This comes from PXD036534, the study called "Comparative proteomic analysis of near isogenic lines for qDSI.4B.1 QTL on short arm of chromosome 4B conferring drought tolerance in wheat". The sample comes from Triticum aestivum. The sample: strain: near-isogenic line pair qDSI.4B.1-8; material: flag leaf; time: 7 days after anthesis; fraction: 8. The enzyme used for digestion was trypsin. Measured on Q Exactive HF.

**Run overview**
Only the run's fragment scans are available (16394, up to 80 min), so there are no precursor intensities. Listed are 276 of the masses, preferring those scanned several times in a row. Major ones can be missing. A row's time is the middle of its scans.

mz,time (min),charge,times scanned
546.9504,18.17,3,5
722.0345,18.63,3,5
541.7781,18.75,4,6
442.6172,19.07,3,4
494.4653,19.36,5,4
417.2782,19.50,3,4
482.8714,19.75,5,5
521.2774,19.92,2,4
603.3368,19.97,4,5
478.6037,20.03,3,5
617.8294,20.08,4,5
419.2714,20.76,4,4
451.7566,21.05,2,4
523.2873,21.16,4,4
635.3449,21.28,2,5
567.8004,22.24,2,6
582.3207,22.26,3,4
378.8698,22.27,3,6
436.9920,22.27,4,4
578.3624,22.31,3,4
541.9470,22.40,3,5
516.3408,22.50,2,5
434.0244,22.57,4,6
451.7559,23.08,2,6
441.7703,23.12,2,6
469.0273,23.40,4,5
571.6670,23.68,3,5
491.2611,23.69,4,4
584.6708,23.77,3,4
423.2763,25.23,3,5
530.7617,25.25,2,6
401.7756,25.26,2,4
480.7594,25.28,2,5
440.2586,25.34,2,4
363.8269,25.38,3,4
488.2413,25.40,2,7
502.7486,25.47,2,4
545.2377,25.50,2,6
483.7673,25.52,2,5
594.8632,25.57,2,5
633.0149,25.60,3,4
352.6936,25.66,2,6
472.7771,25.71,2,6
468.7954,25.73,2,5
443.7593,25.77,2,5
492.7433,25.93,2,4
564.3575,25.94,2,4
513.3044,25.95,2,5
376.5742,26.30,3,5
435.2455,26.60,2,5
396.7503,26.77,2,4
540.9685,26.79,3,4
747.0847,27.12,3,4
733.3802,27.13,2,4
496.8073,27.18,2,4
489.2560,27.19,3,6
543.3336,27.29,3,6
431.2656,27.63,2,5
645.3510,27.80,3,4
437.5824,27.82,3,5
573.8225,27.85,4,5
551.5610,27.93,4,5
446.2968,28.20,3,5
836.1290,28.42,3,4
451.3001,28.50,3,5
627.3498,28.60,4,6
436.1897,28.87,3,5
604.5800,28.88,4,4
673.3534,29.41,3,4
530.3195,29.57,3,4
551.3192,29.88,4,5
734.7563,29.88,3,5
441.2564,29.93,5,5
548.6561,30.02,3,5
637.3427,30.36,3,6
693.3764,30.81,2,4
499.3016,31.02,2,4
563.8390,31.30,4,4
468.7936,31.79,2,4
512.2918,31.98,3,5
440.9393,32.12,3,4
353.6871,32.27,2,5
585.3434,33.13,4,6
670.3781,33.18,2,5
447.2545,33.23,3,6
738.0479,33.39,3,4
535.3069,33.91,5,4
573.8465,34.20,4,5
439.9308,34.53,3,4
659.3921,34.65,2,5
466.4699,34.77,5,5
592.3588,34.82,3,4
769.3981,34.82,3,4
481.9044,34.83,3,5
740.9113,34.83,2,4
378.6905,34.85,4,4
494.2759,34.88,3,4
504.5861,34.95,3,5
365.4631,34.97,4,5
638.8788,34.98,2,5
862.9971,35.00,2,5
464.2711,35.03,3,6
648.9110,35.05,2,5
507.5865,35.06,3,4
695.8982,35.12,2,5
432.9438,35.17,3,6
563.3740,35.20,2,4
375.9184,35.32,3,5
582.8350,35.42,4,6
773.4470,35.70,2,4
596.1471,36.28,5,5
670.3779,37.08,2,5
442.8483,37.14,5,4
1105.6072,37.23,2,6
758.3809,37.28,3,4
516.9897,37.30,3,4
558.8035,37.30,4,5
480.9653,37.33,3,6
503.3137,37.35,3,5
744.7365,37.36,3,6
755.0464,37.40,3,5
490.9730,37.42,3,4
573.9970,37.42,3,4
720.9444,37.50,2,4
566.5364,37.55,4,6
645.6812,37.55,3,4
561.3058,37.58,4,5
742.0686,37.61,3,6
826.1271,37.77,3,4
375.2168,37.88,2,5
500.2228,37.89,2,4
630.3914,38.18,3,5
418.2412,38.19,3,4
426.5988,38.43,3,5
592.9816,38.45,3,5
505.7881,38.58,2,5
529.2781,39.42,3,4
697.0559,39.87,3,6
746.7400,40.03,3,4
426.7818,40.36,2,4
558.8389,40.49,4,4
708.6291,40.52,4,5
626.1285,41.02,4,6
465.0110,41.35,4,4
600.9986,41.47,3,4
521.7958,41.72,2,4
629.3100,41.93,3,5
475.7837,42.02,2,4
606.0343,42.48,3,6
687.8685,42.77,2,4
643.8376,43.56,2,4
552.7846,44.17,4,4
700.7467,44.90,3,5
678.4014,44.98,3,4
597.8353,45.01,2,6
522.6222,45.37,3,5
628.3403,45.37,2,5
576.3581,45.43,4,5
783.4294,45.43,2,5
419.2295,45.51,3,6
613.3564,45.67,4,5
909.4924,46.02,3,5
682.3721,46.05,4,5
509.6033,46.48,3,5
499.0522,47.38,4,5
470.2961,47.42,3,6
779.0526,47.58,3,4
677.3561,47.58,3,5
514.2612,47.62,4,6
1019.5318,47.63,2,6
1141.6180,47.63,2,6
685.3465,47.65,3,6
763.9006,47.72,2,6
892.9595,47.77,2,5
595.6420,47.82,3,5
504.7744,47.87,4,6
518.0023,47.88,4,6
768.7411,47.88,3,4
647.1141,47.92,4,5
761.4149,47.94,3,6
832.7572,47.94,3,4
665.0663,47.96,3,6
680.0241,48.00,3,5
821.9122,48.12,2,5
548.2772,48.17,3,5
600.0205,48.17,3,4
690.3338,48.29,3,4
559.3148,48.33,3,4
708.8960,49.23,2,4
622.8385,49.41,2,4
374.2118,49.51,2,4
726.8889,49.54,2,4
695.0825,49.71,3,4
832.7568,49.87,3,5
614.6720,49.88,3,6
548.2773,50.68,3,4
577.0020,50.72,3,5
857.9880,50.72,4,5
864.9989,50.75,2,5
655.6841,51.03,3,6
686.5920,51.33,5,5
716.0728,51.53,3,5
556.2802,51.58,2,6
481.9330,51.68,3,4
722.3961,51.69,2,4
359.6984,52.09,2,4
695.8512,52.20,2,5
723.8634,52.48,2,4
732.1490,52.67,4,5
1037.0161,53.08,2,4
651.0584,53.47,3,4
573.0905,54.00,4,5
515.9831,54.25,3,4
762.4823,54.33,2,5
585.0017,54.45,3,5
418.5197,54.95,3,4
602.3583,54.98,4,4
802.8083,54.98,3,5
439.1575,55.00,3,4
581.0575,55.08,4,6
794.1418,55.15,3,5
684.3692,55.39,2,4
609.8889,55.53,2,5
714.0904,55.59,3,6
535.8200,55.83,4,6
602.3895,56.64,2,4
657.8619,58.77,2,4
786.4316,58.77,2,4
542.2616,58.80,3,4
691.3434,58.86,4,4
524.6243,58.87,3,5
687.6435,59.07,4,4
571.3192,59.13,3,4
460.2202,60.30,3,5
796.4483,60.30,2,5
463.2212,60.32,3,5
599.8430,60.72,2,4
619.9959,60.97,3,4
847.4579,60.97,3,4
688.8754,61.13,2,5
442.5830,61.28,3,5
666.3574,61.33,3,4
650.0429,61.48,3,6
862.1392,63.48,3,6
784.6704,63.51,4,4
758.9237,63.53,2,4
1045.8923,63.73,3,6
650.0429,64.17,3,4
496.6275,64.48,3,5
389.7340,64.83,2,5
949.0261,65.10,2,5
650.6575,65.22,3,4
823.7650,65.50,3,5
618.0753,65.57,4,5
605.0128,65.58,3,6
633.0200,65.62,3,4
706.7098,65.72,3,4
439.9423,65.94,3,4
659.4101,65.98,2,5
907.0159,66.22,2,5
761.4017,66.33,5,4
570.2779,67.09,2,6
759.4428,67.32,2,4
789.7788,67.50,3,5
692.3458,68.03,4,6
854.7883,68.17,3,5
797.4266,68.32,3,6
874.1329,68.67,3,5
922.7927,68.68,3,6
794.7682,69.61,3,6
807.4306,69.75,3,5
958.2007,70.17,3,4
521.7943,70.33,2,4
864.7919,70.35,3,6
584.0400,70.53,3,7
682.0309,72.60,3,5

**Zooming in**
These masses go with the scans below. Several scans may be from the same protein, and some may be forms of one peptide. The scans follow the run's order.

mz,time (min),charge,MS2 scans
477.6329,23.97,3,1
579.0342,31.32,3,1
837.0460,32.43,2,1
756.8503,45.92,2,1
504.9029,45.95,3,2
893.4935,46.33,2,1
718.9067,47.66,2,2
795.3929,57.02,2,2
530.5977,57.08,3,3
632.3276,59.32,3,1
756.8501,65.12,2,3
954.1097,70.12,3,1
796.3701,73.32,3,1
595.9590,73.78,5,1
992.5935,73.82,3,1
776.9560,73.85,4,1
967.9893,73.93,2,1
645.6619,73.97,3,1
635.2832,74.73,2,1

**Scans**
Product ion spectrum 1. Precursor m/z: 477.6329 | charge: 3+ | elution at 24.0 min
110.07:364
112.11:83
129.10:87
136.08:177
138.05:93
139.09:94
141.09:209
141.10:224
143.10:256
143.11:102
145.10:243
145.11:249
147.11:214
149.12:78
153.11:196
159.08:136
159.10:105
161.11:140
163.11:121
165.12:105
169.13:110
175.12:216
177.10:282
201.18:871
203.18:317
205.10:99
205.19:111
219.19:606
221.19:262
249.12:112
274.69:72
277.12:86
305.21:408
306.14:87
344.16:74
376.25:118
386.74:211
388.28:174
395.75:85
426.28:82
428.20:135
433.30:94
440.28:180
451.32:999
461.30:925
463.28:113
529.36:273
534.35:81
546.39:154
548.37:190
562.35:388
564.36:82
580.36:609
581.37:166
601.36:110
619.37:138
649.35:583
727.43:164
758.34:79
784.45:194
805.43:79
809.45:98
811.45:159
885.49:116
Fragment assignments: 451.32 y1; 580.36 y2; 305.21 whole tag; 562.35 y2-H2O; 529.36 b2-NH3; 784.45 y4; 727.43 y3; 546.39 b2; 885.49 y5; 433.30 y1-H2O; 306.14 internal-TGF
Candidate: LK[+304.2054]TGFEK[+304.2054]
Estimated confidence: 0.99
Protein: Carbonic anhydrase (CFC21_035559, A0A9R1F6H0)

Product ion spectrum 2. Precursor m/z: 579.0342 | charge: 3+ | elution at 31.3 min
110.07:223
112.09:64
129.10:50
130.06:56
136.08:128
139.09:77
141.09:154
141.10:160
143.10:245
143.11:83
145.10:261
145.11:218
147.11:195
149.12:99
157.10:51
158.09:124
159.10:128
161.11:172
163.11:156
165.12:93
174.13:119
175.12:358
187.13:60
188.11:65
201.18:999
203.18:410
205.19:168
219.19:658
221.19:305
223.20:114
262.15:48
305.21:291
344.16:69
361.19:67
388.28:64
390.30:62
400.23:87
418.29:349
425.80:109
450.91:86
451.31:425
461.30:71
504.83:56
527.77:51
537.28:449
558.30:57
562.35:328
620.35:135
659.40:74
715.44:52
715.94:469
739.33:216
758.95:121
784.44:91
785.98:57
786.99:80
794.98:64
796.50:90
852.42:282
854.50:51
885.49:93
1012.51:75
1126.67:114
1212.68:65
Compared with scan 1, this peptide measures about 304.20 Da heavier. Shared peaks include scan 1's y1, y4 and y5.
Fragment assignments: 451.31 y1; 418.29 b1; 562.35 y2-H2O; 305.21 whole tag; 425.80 b2²⁺; 885.49 y5; 784.44 y4; 659.40 y6²⁺; 390.30 a1; 504.83 b4²⁺
Candidate: [+304.2054]-LK[+304.2054]TGFEK[+304.2054]
Estimated confidence: 0.90
Protein: Carbonic anhydrase (CFC21_035559, A0A9R1F6H0)

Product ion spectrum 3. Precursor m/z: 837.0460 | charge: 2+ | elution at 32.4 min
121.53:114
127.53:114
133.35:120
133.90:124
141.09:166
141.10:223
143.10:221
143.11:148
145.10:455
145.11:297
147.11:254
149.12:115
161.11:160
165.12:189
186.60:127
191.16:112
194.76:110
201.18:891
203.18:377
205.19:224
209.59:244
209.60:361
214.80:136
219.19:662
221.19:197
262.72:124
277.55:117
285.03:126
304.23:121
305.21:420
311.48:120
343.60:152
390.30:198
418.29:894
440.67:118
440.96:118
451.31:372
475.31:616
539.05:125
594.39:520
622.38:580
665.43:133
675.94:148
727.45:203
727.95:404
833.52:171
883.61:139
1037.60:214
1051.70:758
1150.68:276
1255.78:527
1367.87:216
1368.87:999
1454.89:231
Fragment assignments: 418.29 b1; 1051.70 y4; 475.31 b2; 622.38 b3; 1255.78 y6; 594.39 a3; 305.21 whole tag; 451.31 y1; 390.30 a1; 883.61 y2
Candidate: [+304.2054]-IGFPAK[+304.2054]K[+304.2054]
Estimated confidence: 0.45
Protein: Carbonic anhydrase (CFC21_035559, A0A9R1F6H0), if the peptide is right

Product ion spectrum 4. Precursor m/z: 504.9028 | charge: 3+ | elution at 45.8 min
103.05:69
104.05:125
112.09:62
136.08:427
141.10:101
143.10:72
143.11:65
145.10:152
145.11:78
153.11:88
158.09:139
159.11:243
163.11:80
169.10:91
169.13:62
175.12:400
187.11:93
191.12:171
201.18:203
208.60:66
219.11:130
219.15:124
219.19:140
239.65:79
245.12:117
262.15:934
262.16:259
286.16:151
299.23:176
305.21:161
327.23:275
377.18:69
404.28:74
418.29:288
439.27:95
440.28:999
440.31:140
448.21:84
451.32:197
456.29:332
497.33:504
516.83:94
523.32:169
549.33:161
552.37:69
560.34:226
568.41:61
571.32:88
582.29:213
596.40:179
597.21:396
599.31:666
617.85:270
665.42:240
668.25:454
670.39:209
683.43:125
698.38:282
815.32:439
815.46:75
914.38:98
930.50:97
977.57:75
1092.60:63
Fragment assignments: 440.28 a1; 262.15 y2; 599.31 b2; 668.25 y6; 815.32 y7; 136.08 imm. Y; 175.12 y1; 597.21 y5; 698.38 b3; 670.39 a3; 191.12 internal-FA-CO; 305.21 whole tag; 158.09 y1-NH3; 219.11 internal-FA; 104.05 imm. M; 245.12 y2-NH3; 914.38 y8; 571.32 a2; 448.21 y4; 377.18 y3; 112.09 imm. R-NH3
Candidate: [+304.2054]-YMVFAC[+45.9877]ADSR
Estimated confidence: 0.99
Protein: Carbonic anhydrase (CFC21_035559, A0A9R1F6H0)

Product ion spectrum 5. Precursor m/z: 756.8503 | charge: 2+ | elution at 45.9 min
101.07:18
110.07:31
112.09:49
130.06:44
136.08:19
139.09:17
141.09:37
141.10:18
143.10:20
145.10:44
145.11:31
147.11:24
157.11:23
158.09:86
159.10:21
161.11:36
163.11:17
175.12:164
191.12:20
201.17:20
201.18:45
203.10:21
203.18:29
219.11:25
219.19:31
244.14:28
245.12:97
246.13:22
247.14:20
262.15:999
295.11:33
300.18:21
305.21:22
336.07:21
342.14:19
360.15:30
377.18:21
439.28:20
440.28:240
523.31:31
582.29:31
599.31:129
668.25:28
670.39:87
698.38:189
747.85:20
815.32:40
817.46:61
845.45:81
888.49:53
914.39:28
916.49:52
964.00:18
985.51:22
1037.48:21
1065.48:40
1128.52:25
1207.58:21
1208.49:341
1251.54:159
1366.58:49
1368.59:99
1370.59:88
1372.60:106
The same neutral mass as scan 4, at another charge and at about the same time. Shared peaks include that scan's b2, b3, y1, y2, y3, y6, y7 and y8.
Fragment assignments: 262.15 y2; 440.28 a1; 698.38 b3; 175.12 y1; 1251.54 b8; 599.31 b2; 245.12 y2-NH3; 670.39 a3; 158.09 y1-NH3; 845.45 b4; 817.46 a4; 888.49 a5; 916.49 b5; 112.09 imm. R-NH3; 1065.48 b6; 815.32 y7; 360.15 y3-NH3; 914.39 y8; 244.14 y2-H2O; 668.25 y6; 219.11 internal-FA; 157.11 y1-H2O; 305.21 whole tag; 336.07 internal-C[+45.9877]AD; 377.18 y3; 1037.48 a6; 191.12 internal-FA-CO; 747.85 prec-H2O²⁺; 247.14 internal-VF; 136.08 imm. Y
Candidate: [+304.2054]-YMVFAC[+45.9877]ADSR
Estimated confidence: 0.99
Protein: Carbonic anhydrase (CFC21_035559, A0A9R1F6H0)

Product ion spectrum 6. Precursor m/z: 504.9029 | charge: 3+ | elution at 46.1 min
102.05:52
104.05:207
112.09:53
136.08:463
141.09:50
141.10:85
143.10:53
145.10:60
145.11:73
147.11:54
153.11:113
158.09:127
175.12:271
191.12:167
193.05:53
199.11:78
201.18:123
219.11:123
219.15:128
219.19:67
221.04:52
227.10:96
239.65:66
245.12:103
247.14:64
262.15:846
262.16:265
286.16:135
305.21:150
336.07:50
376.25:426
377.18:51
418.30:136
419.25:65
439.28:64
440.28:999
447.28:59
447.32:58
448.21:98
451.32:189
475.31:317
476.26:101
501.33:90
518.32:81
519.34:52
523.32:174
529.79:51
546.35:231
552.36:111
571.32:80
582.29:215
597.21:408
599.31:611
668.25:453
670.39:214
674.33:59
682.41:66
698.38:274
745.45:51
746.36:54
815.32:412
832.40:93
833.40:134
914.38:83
The same precursor as scan 4 and at about the same time. The peaks in common include scan 4's y1, y2, y3, y4, y5, y6, y7 and y8.
Fragment assignments: 440.28 a1; 262.15 y2; 599.31 b2; 136.08 imm. Y; 668.25 y6; 815.32 y7; 597.21 y5; 698.38 b3; 175.12 y1; 670.39 a3; 104.05 imm. M; 191.12 internal-FA-CO; 305.21 whole tag; 219.15 internal-VF-CO; 158.09 y1-NH3; 219.11 internal-FA; 245.12 y2-NH3; 448.21 y4; 914.38 y8; 571.32 a2; 247.14 internal-VF; 193.05 internal-AC[+45.9877]-CO; 112.09 imm. R-NH3; 221.04 internal-AC[+45.9877]; 377.18 y3; 336.07 internal-C[+45.9877]AD
Candidate: [+304.2054]-YMVFAC[+45.9877]ADSR
Estimated confidence: 0.99
Protein: Carbonic anhydrase (CFC21_035559, A0A9R1F6H0)

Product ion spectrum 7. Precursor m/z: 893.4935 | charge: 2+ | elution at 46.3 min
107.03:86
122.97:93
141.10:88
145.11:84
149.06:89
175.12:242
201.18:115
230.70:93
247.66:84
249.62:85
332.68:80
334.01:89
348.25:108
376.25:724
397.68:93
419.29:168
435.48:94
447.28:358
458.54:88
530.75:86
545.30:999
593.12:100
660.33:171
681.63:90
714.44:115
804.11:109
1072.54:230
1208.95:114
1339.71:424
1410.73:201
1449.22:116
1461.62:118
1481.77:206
Fragment assignments: 545.30 y5; 376.25 b1; 1339.71 y13; 447.28 b2; 175.12 y1; 1072.54 y10; 1410.73 y14; 660.33 y6; 419.29 a2; 714.44 b5; 348.25 a1
Candidate: [+304.2054]-AAPVAPALMDAAVER
Estimated confidence: 0.90
Protein: Carbonic anhydrase (CFC21_035559, A0A9R1F6H0)

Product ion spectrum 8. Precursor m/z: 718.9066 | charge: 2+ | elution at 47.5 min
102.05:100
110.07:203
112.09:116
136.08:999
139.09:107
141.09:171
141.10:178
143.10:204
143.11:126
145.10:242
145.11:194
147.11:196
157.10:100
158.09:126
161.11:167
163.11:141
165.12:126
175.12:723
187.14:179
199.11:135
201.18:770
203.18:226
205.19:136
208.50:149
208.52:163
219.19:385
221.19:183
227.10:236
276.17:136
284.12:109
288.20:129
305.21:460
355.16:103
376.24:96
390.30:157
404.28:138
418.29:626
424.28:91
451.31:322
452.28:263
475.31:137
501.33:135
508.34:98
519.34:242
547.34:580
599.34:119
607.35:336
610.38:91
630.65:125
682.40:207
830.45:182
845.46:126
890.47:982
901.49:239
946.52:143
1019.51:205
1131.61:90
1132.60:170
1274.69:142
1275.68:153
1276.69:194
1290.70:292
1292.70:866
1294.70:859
Fragment assignments: 890.47 y8; 175.12 y1; 418.29 b1; 547.34 b2; 305.21 whole tag; 607.35 y5; 519.34 a2; 901.49 b6; 1019.51 y9; 830.45 b5; 390.30 a1; 288.20 y2; 158.09 y1-NH3; 112.09 imm. R-NH3; 284.12 internal-EPG; 355.16 internal-PGEA; 102.05 imm. E; 1131.61 b8-H2O
Candidate: [+304.2054]-LEPGEAFTIR
Estimated confidence: 0.99
Protein: Carbonic anhydrase (CFC21_035559, A0A9R1F6H0)

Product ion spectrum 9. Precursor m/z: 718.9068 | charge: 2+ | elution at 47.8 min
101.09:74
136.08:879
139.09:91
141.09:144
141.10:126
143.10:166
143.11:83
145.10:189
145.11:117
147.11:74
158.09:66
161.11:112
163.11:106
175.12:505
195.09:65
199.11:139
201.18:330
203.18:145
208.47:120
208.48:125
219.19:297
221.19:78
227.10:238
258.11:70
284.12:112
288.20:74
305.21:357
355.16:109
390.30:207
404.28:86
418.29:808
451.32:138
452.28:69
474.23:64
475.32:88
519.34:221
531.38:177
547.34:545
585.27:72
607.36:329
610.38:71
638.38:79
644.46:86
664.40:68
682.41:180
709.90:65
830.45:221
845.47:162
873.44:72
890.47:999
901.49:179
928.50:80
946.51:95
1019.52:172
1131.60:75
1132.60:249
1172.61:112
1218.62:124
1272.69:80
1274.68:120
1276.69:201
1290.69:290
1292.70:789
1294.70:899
Same precursor as scan 8 and at about the same time. Shared peaks include that scan's b2, b5, b6, y1, y2, y5, y8 and y9.
Fragment assignments: 890.47 y8; 418.29 b1; 547.34 b2; 175.12 y1; 305.21 whole tag; 607.36 y5; 519.34 a2; 830.45 b5; 390.30 a1; 901.49 b6; 1019.52 y9; 284.12 internal-EPG; 355.16 internal-PGEA; 1131.60 b8-H2O; 288.20 y2; 873.44 y8-NH3; 258.11 internal-GEA; 158.09 y1-NH3; 709.90 prec-H2O²⁺
Candidate: [+304.2054]-LEPGEAFTIR
Estimated confidence: 0.99
Protein: Carbonic anhydrase (CFC21_035559, A0A9R1F6H0)

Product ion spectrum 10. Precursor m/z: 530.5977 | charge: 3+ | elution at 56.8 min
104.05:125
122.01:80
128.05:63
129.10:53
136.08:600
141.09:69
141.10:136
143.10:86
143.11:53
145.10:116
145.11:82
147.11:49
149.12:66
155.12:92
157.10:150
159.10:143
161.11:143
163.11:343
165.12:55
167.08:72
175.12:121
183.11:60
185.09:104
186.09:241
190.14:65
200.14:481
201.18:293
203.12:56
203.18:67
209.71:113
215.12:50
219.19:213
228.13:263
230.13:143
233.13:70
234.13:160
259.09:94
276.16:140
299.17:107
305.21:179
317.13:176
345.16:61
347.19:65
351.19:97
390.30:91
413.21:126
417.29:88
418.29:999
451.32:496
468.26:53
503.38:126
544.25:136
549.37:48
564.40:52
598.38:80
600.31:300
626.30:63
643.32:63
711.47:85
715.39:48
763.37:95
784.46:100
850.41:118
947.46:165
Fragment assignments: 136.08 imm. Y; 451.32 y1; 200.14 a2; 600.31 y2; 228.13 b2; 305.21 whole tag; 317.13 internal-ANM; 947.46 y5; 544.25 b5; 413.21 b4; 104.05 imm. M; 850.41 y4; 299.17 b3; 763.37 y3; 643.32 b6; 626.30 b6-NH3; 345.16 internal-NMV
Candidate: NIANMVPSYC[+45.9877]K[+304.2054]
Estimated confidence: 0.99
Protein: Carbonic anhydrase (CFC21_035559, A0A9R1F6H0)

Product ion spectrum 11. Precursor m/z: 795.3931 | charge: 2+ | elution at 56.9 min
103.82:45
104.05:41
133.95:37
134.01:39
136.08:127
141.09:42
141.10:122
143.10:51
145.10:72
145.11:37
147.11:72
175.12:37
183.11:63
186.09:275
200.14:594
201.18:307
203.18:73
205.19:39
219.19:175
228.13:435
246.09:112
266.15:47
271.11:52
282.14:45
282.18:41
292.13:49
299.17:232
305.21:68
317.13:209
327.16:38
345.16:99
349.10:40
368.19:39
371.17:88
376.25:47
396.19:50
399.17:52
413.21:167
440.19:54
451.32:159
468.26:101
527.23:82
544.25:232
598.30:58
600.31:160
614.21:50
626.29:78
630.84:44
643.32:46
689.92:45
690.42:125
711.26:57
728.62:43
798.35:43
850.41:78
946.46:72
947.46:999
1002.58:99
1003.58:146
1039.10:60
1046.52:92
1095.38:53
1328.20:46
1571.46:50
Same neutral mass as scan 10, in a different charge state and at about the same time. Shared peaks include scan 10's b3, b4, b5, b6, y1, y2, y4 and y5.
Fragment assignments: 947.46 y5; 200.14 a2; 228.13 b2; 186.09 internal-AN; 299.17 b3; 544.25 b5; 317.13 internal-ANM; 413.21 b4; 600.31 y2; 451.32 y1; 136.08 imm. Y; 246.09 internal-NM; 345.16 internal-NMV; 1046.52 y6; 527.23 b5-NH3; 626.29 b6-NH3; 850.41 y4; 305.21 whole tag; 396.19 b4-NH3; 643.32 b6; 282.14 b3-NH3; 104.05 imm. M
Candidate: NIANMVPSYC[+45.9877]K[+304.2054]
Estimated confidence: 0.99
Protein: Carbonic anhydrase (CFC21_035559, A0A9R1F6H0)

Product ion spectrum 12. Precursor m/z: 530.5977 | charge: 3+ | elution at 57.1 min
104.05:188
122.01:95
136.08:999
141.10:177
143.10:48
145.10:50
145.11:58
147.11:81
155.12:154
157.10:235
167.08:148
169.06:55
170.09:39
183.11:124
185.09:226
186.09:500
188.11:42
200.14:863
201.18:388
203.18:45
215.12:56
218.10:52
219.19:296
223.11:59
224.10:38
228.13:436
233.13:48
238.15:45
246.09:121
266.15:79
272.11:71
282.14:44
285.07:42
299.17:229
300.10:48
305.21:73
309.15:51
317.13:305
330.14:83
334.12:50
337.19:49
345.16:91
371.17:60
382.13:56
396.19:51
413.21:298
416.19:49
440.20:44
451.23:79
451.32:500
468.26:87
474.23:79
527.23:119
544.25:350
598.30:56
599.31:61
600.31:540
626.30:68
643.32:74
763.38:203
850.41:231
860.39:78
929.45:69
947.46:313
The same precursor as scan 10 and at about the same time. Recurring here: scan 10's b4, b5, b6, y1, y2, y3, y4 and y5.
Fragment assignments: 136.08 imm. Y; 200.14 a2; 600.31 y2; 186.09 internal-AN; 451.32 y1; 228.13 b2; 544.25 b5; 947.46 y5; 317.13 internal-ANM; 413.21 b4; 157.10 internal-PS-CO; 850.41 y4; 299.17 b3; 185.09 internal-PS; 763.38 y3; 104.05 imm. M; 167.08 internal-PS-H2O; 246.09 internal-NM; 527.23 b5-NH3; 345.16 internal-NMV; 474.23 y5²⁺; 643.32 b6; 305.21 whole tag; 929.45 y5-H2O; 626.30 b6-NH3; 218.10 internal-NM-CO; 396.19 b4-NH3; 416.19 internal-ANMV; 282.14 b3-NH3
Candidate: NIANMVPSYC[+45.9877]K[+304.2054]
Estimated confidence: 0.99
Protein: Carbonic anhydrase (CFC21_035559, A0A9R1F6H0)

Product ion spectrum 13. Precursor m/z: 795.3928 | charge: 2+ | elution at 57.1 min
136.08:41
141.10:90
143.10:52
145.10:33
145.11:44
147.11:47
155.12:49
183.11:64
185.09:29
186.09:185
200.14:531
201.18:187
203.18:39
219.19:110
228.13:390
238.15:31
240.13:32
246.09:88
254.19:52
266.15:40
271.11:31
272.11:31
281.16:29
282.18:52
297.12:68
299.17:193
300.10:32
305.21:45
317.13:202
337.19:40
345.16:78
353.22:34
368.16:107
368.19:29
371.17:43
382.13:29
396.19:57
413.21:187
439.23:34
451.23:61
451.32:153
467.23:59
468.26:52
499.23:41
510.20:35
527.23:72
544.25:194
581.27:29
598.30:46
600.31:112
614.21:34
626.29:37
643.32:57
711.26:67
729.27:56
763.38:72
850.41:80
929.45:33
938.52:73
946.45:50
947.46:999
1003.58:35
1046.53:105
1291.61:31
The same neutral mass as scan 10, at another charge and at about the same time. Shared peaks include that scan's b4, b5, b6, y1, y2, y3, y4 and y5.
Fragment assignments: 947.46 y5; 200.14 a2; 228.13 b2; 317.13 internal-ANM; 544.25 b5; 299.17 b3; 413.21 b4; 186.09 internal-AN; 451.32 y1; 600.31 y2; 1046.53 y6; 246.09 internal-NM; 850.41 y4; 345.16 internal-NMV; 527.23 b5-NH3; 763.38 y3; 643.32 b6; 396.19 b4-NH3; 305.21 whole tag; 136.08 imm. Y; 626.29 b6-NH3; 929.45 y5-H2O; 1291.61 y8; 185.09 internal-PS; 281.16 b3-H2O
Candidate: NIANMVPSYC[+45.9877]K[+304.2054]
Estimated confidence: 0.99
Protein: Carbonic anhydrase (CFC21_035559, A0A9R1F6H0)

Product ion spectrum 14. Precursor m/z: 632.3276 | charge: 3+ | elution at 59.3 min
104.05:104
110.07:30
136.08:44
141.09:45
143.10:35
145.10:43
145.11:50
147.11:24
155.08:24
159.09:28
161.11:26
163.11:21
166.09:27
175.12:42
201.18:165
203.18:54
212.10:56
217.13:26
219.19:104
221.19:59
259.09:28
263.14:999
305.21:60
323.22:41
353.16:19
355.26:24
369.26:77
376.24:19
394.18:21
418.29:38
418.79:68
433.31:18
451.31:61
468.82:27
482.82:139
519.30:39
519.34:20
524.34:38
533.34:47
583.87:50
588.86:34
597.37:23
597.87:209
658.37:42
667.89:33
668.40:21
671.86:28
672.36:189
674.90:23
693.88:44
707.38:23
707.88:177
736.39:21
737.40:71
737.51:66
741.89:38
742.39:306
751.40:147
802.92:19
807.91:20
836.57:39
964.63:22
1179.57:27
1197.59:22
Fragment assignments: 263.14 y2; 742.39 b8-H2O²⁺; 597.87 b5²⁺; 672.36 b6²⁺; 707.88 b7²⁺; 751.40 b8²⁺; 482.82 b3²⁺; 104.05 imm. M; 369.26 b1²⁺; 418.79 b2²⁺; 737.51 b1; 305.21 whole tag; 533.34 b4²⁺; 836.57 b2; 524.34 b4-H2O²⁺; 588.86 b5-H2O²⁺; 166.09 y1; 964.63 b3; 394.18 y3; 807.91 b9-H2O²⁺
Candidate: [+304.2054]-K[+304.2054]VQTEC[+45.9877]ASMPF
Estimated confidence: 0.99
Protein: Carbonic anhydrase (CFC21_035559, A0A9R1F6H0)

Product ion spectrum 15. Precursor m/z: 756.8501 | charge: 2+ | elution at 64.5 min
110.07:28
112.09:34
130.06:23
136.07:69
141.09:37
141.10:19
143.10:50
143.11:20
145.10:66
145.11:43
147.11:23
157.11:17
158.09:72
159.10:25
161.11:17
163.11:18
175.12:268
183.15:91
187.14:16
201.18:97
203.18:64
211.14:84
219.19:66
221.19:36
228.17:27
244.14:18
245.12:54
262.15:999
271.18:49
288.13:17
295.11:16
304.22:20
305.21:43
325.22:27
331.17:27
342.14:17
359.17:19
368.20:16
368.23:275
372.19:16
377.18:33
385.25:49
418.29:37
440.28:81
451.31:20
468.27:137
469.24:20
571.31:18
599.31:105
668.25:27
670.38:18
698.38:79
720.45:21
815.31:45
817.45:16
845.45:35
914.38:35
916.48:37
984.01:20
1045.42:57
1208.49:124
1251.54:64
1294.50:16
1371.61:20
The same precursor as scan 5, but 19 min later. Recurring here: that scan's b5, b8, y1, y2, y3, y6, y7 and y8.
Fragment assignments: 262.15 y2; 175.12 y1; 468.27 b1; 599.31 b2; 440.28 a1; 698.38 b3; 158.09 y1-NH3; 136.07 imm. Y; 1251.54 b8; 1045.42 y9; 245.12 y2-NH3; 815.31 y7; 305.21 whole tag; 916.48 b5; 845.45 b4; 914.38 y8; 112.09 imm. R-NH3; 377.18 y3; 668.25 y6; 359.17 y3-H2O; 670.38 a3; 244.14 y2-H2O; 571.31 a2; 157.11 y1-H2O; 817.45 a4
Candidate: [+304.2054]-YMVFAC[+45.9877]ADSR
Estimated confidence: 0.99
Protein: Carbonic anhydrase (CFC21_035559, A0A9R1F6H0)

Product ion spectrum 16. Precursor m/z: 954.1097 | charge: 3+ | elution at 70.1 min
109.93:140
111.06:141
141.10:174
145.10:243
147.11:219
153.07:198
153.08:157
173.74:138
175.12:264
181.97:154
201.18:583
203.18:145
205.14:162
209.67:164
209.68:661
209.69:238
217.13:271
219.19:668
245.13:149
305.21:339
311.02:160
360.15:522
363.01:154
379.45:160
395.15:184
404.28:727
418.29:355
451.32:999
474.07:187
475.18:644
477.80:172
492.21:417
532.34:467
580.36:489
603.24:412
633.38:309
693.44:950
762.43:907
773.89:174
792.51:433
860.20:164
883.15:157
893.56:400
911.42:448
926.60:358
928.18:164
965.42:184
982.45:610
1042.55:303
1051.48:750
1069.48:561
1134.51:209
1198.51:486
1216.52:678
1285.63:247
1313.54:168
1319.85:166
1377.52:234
Fragment assignments: 451.32 y1; 693.44 y3; 762.43 b4; 1051.48 b7-H2O; 404.28 b1; 1216.52 b8; 475.18 internal-PFDD; 982.45 b6; 1069.48 b7; 360.15 internal-PFD; 580.36 y2; 1198.51 b8-H2O; 532.34 b2; 911.42 b5; 792.51 y4; 603.24 internal-PFDDQ; 893.56 y5; 305.21 whole tag; 633.38 b3; 1042.55 y6; 217.13 internal-PF-CO; 1285.63 y8; 965.42 b6-NH3; 245.13 internal-PF
Candidate: [+304.2054]-VQTEC[+45.9877]ASM[+15.9949]PFDDQC[+45.9877]TVLEK[+304.2054]
Estimated confidence: 0.99
Protein: Carbonic anhydrase (CFC21_035559, A0A9R1F6H0)

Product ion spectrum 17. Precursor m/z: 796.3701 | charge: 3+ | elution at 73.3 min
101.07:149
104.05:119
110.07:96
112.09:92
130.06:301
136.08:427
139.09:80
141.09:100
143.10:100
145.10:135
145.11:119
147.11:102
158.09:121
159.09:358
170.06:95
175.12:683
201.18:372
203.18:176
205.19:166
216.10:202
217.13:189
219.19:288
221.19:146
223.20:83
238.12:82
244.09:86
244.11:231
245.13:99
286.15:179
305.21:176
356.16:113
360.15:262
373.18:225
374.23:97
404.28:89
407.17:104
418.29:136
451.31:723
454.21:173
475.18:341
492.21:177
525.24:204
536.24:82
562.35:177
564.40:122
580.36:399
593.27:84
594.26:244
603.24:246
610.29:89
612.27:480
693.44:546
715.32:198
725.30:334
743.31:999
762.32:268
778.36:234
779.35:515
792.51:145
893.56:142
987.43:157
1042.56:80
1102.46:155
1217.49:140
Against scan 16, this peptide measures about 473.22 Da lighter. Recurring here: that scan's y1, y2, y3, y4, y5 and y6. Moved by the same mass: that scan's b8 to 743.31 (b4 here).
Fragment assignments: 743.31 b4; 451.31 y1; 693.44 y3; 612.27 b3; 580.36 y2; 475.18 internal-PFDD; 725.30 b4-H2O; 360.15 internal-PFD; 603.24 internal-PFDDQ; 594.26 b3-H2O; 525.24 b2; 715.32 a4; 562.35 y2-H2O; 305.21 whole tag; 454.21 b1; 987.43 b6; 1102.46 b7; 101.07 imm. Q; 792.51 y4; 893.56 y5; 1217.49 b8; 104.05 imm. M; 1042.56 y6
Candidate: [+304.2054]-C[+45.9877]ASMPFDDQC[+45.9877]TVLEK[+304.2054]
Estimated confidence: 0.99
Protein: Carbonic anhydrase (CFC21_035559, A0A9R1F6H0)

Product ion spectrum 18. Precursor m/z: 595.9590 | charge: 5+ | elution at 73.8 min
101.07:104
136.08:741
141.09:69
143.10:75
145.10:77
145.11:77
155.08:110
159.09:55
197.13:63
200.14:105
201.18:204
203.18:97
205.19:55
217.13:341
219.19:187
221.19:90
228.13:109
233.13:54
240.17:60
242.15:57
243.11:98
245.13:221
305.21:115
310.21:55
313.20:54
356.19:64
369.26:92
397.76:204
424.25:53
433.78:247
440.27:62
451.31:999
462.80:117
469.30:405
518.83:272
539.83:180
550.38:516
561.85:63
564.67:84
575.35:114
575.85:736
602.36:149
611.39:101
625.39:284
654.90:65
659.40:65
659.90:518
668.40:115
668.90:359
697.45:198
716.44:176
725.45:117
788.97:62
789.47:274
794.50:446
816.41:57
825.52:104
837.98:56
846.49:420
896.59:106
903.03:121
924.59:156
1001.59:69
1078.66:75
Fragment assignments: 451.31 y1; 136.08 imm. Y; 575.85 b5²⁺; 659.90 b7-H2O²⁺; 550.38 y2; 794.50 y4; 846.49 b10²⁺; 469.30 b3²⁺; 668.90 b7²⁺; 217.13 internal-PF-CO; 625.39 b6²⁺; 789.47 b9²⁺; 518.83 b4²⁺; 433.78 b2²⁺; 245.13 internal-PF; 397.76 y4²⁺; 697.45 y3; 716.44 b8-H2O²⁺; 903.03 b11²⁺; 725.45 b8²⁺; 305.21 whole tag; 228.13 internal-NL; 200.14 internal-NL-CO; 101.07 imm. Q; 243.11 internal-QN; 369.26 b1²⁺; 1001.59 b13-NH3²⁺; 356.19 internal-LQN; 242.15 internal-LQ; 837.98 b10-NH3²⁺
Candidate: [+304.2054]-K[+304.2054]EAVNVSLQNLLTYPFVK[+304.2054]
Estimated confidence: 0.99
Protein: Carbonic anhydrase (CFC21_035559, A0A9R1F6H0)

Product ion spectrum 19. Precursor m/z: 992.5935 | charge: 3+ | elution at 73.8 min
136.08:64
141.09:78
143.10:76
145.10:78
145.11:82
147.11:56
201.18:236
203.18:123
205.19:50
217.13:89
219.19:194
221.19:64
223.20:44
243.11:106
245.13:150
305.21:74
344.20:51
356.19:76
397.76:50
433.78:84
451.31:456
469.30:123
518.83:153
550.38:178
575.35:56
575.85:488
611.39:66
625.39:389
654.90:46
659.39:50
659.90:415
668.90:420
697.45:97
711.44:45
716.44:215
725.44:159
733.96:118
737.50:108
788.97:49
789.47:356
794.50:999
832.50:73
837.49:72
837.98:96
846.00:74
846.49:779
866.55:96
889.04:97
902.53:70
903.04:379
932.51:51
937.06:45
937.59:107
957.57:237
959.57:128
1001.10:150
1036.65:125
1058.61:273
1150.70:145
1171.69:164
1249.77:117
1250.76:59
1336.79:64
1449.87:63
The same neutral mass as scan 18, in a different charge state and at about the same time. Shared peaks include that scan's b9²⁺, b10²⁺, b11²⁺, y1, y2, y3, y4 and y4²⁺.
Fragment assignments: 794.50 y4; 846.49 b10²⁺; 575.85 b5²⁺; 451.31 y1; 668.90 b7²⁺; 659.90 b7-H2O²⁺; 625.39 b6²⁺; 903.04 b11²⁺; 789.47 b9²⁺; 1058.61 y6; 957.57 y5; 716.44 b8-H2O²⁺; 550.38 y2; 1171.69 y7; 725.44 b8²⁺; 518.83 b4²⁺; 245.13 internal-PF; 1001.10 b13-H2O²⁺; 1150.70 b5; 959.57 b12²⁺; 1036.65 b4; 469.30 b3²⁺; 1249.77 b6; 737.50 b1; 937.59 b3; 243.11 internal-QN; 697.45 y3; 866.55 b2; 837.98 b10-NH3²⁺; 217.13 internal-PF-CO; 433.78 b2²⁺; 356.19 internal-LQN; 305.21 whole tag; 837.49 b10-H2O²⁺; 136.08 imm. Y; 1336.79 b7; 1449.87 b8; 344.20 internal-PFV; 397.76 y4²⁺
Candidate: [+304.2054]-K[+304.2054]EAVNVSLQNLLTYPFVK[+304.2054]
Estimated confidence: 0.99
Protein: Carbonic anhydrase (CFC21_035559, A0A9R1F6H0)

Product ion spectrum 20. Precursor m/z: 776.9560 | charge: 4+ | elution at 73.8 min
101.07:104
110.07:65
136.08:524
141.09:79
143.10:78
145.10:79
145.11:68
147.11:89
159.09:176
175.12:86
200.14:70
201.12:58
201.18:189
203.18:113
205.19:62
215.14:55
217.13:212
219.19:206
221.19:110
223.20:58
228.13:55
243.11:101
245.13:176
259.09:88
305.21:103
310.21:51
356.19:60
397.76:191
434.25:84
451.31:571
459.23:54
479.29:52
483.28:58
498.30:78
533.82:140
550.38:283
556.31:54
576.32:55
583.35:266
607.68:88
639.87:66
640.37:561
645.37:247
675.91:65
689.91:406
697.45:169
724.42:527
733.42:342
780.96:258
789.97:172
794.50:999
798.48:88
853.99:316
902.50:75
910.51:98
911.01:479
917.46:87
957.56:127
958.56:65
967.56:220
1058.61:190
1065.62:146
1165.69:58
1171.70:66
Against scan 19, this peptide measures about 129.04 Da heavier. Shared peaks include that scan's y1, y2, y3, y4, y4²⁺, y5, y6 and y7. Moved by the same mass, divided by the ion's charge: that scan's b2²⁺ to 498.30 (b3²⁺ here), b3²⁺ to 533.82 (b4²⁺ here), b4 to 1165.69 (b5 here), b4²⁺ to 583.35 (b5²⁺ here), b5²⁺ to 640.37 (b6²⁺ here).
Fragment assignments: 794.50 y4; 451.31 y1; 640.37 b6²⁺; 724.42 b8-H2O²⁺; 136.08 imm. Y; 911.01 b11²⁺; 689.91 b7²⁺; 733.42 b8²⁺; 853.99 b10²⁺; 550.38 y2; 583.35 b5²⁺; 780.96 b9-H2O²⁺; 967.56 b12²⁺; 217.13 internal-PF-CO; 397.76 y4²⁺; 1058.61 y6; 245.13 internal-PF; 789.97 b9²⁺; 697.45 y3; 1065.62 b14-H2O²⁺; 533.82 b4²⁺; 957.56 y5; 101.07 imm. Q; 305.21 whole tag; 243.11 internal-QN; 434.25 b1; 498.30 b3²⁺; 902.50 b11-NH3²⁺; 200.14 internal-NL-CO; 1171.70 y7; 958.56 b12-H2O²⁺; 356.19 internal-LQN; 201.12 internal-SL; 1165.69 b5; 215.14 internal-LT; 228.13 internal-NL; 479.29 y5²⁺
Candidate: [+304.2054]-EK[+304.2054]EAVNVSLQNLLTYPFVK[+304.2054]
Estimated confidence: 0.99
Protein: Carbonic anhydrase (CFC21_035559, A0A9R1F6H0)

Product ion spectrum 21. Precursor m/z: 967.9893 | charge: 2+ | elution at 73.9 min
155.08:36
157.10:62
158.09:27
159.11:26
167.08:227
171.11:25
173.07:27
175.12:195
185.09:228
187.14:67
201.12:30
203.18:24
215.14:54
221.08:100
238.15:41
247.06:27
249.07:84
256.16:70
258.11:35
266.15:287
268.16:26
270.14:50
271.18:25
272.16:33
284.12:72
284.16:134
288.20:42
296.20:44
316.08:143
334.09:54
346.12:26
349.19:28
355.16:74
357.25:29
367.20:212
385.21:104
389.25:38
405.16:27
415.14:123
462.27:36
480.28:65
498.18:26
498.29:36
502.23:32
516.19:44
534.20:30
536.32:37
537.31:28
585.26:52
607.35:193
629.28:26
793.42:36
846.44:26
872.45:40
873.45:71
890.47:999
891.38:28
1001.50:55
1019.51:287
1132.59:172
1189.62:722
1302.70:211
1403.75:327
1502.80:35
Relative to scan 9, this peptide measures about 498.16 Da heavier. The peaks in common include that scan's y1, y2, y5, y8 and y9.
Fragment assignments: 890.47 y8; 1189.62 y11; 1403.75 y13; 266.15 internal-PSV-H2O; 1019.51 y9; 185.09 internal-PS; 167.08 internal-PS-H2O; 1302.70 y12; 175.12 y1; 607.35 y5; 1132.59 y10; 316.08 internal-C[+45.9877]PS-H2O; 284.16 internal-PSV; 415.14 b4-H2O; 385.21 internal-PSVT; 221.08 a2; 249.07 b2; 355.16 internal-PGEA; 284.12 internal-EPG; 873.45 y8-NH3; 187.14 internal-TL-CO; 157.10 internal-PS-CO; 1001.50 y9-H2O; 334.09 internal-C[+45.9877]PS; 215.14 internal-TL; 288.20 y2; 872.45 y8-H2O; 389.25 y3; 536.32 y4; 498.29 internal-PSVTL; 793.42 y7; 155.08 internal-PG; 258.11 internal-GEA; 272.16 internal-TLG; 502.23 internal-PGEAF; 201.12 internal-VT; 158.09 y1-NH3; 247.06 internal-C[+45.9877]P; 346.12 b3; 171.11 internal-LG; 271.18 y2-NH3
Candidate: VC[+45.9877]PSVTLGLEPGEAFTIR
Estimated confidence: 0.99
Protein: Carbonic anhydrase (CFC21_035559, A0A9R1F6H0)

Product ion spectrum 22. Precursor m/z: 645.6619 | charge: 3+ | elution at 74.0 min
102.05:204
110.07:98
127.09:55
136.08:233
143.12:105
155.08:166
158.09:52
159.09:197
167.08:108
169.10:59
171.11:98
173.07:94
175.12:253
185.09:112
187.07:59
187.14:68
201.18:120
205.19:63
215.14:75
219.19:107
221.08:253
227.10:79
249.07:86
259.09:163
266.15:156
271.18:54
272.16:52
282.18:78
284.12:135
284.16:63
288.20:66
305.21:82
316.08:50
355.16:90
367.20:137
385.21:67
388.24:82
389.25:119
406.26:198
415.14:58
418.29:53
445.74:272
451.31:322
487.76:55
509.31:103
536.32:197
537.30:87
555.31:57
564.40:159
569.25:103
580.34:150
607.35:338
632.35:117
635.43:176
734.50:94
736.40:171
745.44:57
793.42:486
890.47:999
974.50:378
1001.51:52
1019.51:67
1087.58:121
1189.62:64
Same neutral mass as scan 21, in a different charge state and at about the same time. The peaks in common include scan 21's y2, y3, y4, y5, y7, y8, y9 and y11.
Fragment assignments: 890.47 y8; 793.42 y7; 607.35 y5; 445.74 y8²⁺; 221.08 a2; 175.12 y1; 102.05 imm. E; 536.32 y4; 736.40 y6; 266.15 internal-PSV-H2O; 284.12 internal-EPG; 389.25 y3; 355.16 internal-PGEA; 249.07 b2; 1019.51 y9; 385.21 internal-PSVT; 288.20 y2; 1189.62 y11; 284.16 internal-PSV; 415.14 b4-H2O; 555.31 internal-PSVTLG; 271.18 y2-NH3; 158.09 y1-NH3; 1001.51 y9-H2O; 272.16 internal-TLG
Candidate: VC[+45.9877]PSVTLGLEPGEAFTIR
Estimated confidence: 0.99
Protein: Carbonic anhydrase (CFC21_035559, A0A9R1F6H0)

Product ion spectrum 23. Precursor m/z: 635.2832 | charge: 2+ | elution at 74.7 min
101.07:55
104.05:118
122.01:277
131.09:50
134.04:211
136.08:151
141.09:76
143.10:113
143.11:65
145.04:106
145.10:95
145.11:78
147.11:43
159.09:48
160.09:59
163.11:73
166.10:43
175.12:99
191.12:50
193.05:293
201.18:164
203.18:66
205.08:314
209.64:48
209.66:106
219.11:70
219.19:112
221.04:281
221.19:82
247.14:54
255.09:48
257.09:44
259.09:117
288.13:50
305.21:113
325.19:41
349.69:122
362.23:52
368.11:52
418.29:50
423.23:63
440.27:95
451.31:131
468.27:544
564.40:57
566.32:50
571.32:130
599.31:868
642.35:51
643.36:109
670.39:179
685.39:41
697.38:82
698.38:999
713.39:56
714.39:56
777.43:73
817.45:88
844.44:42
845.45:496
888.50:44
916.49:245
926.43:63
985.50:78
Relative to scan 15, the neutral mass is about 243.13 Da lighter. Shared peaks include scan 15's b1, b2, b3, b4 and b5. Shifted by that mass: that scan's y3 to 134.04 (y1 here).
Fragment assignments: 698.38 b3; 599.31 b2; 468.27 b1; 845.45 b4; 205.08 y2; 193.05 internal-AC[+45.9877]-CO; 221.04 internal-AC[+45.9877]; 916.49 b5; 134.04 y1; 670.39 a3; 136.08 imm. Y; 571.32 a2; 104.05 imm. M; 305.21 whole tag; 440.27 a1; 817.45 a4; 219.11 internal-FA; 247.14 internal-VF; 368.11 internal-FAC[+45.9877]; 191.12 internal-FA-CO; 888.50 a5
Candidate: [+304.2054]-YMVFAC[+45.9877]AD
Estimated confidence: 0.99
Protein: Carbonic anhydrase (CFC21_035559, A0A9R1F6H0)

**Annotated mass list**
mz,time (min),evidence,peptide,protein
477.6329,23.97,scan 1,LK[+304.2054]TGFEK[+304.2054],Carbonic anhydrase (A0A9R1F6H0)
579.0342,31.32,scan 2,[+304.2054]-LK[+304.2054]TGFEK[+304.2054],Carbonic anhydrase (A0A9R1F6H0)
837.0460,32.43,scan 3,[+304.2054]-IGFPAK[+304.2054]K[+304.2054] (only a guess),"Carbonic anhydrase (A0A9R1F6H0), if the peptide is right"
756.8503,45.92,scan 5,[+304.2054]-YMVFAC[+45.9877]ADSR,Carbonic anhydrase (A0A9R1F6H0)
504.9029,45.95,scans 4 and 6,[+304.2054]-YMVFAC[+45.9877]ADSR,Carbonic anhydrase (A0A9R1F6H0)
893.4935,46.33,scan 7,[+304.2054]-AAPVAPALMDAAVER,Carbonic anhydrase (A0A9R1F6H0)
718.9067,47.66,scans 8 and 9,[+304.2054]-LEPGEAFTIR,Carbonic anhydrase (A0A9R1F6H0)
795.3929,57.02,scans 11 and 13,NIANMVPSYC[+45.9877]K[+304.2054],Carbonic anhydrase (A0A9R1F6H0)
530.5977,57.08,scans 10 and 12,NIANMVPSYC[+45.9877]K[+304.2054],Carbonic anhydrase (A0A9R1F6H0)
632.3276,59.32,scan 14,[+304.2054]-K[+304.2054]VQTEC[+45.9877]ASMPF,Carbonic anhydrase (A0A9R1F6H0)
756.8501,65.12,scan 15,[+304.2054]-YMVFAC[+45.9877]ADSR,Carbonic anhydrase (A0A9R1F6H0)
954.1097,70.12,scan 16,[+304.2054]-VQTEC[+45.9877]ASM[+15.9949]PFDDQC[+45.9877]TVLEK[+304.2054],Carbonic anhydrase (A0A9R1F6H0)
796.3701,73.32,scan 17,[+304.2054]-C[+45.9877]ASMPFDDQC[+45.9877]TVLEK[+304.2054],Carbonic anhydrase (A0A9R1F6H0)
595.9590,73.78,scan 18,[+304.2054]-K[+304.2054]EAVNVSLQNLLTYPFVK[+304.2054],Carbonic anhydrase (A0A9R1F6H0)
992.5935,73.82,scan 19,[+304.2054]-K[+304.2054]EAVNVSLQNLLTYPFVK[+304.2054],Carbonic anhydrase (A0A9R1F6H0)
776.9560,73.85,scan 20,[+304.2054]-EK[+304.2054]EAVNVSLQNLLTYPFVK[+304.2054],Carbonic anhydrase (A0A9R1F6H0)
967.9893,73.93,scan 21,VC[+45.9877]PSVTLGLEPGEAFTIR,Carbonic anhydrase (A0A9R1F6H0)
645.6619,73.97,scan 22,VC[+45.9877]PSVTLGLEPGEAFTIR,Carbonic anhydrase (A0A9R1F6H0)
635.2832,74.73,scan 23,[+304.2054]-YMVFAC[+45.9877]AD,Carbonic anhydrase (A0A9R1F6H0)

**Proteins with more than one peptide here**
- Scans 1, 2, 4, 5, 6, 7, 8, 9, 10, 11, 12, 13, 14, 15, 16, 17, 18, 19, 20, 21, 22 and 23: 12 peptides of Carbonic anhydrase (CFC21_035559, A0A9R1F6H0). These scans cover residues 50-71, 95-133 and 196-232 of its 259 residues. Scan 3 may belong here too.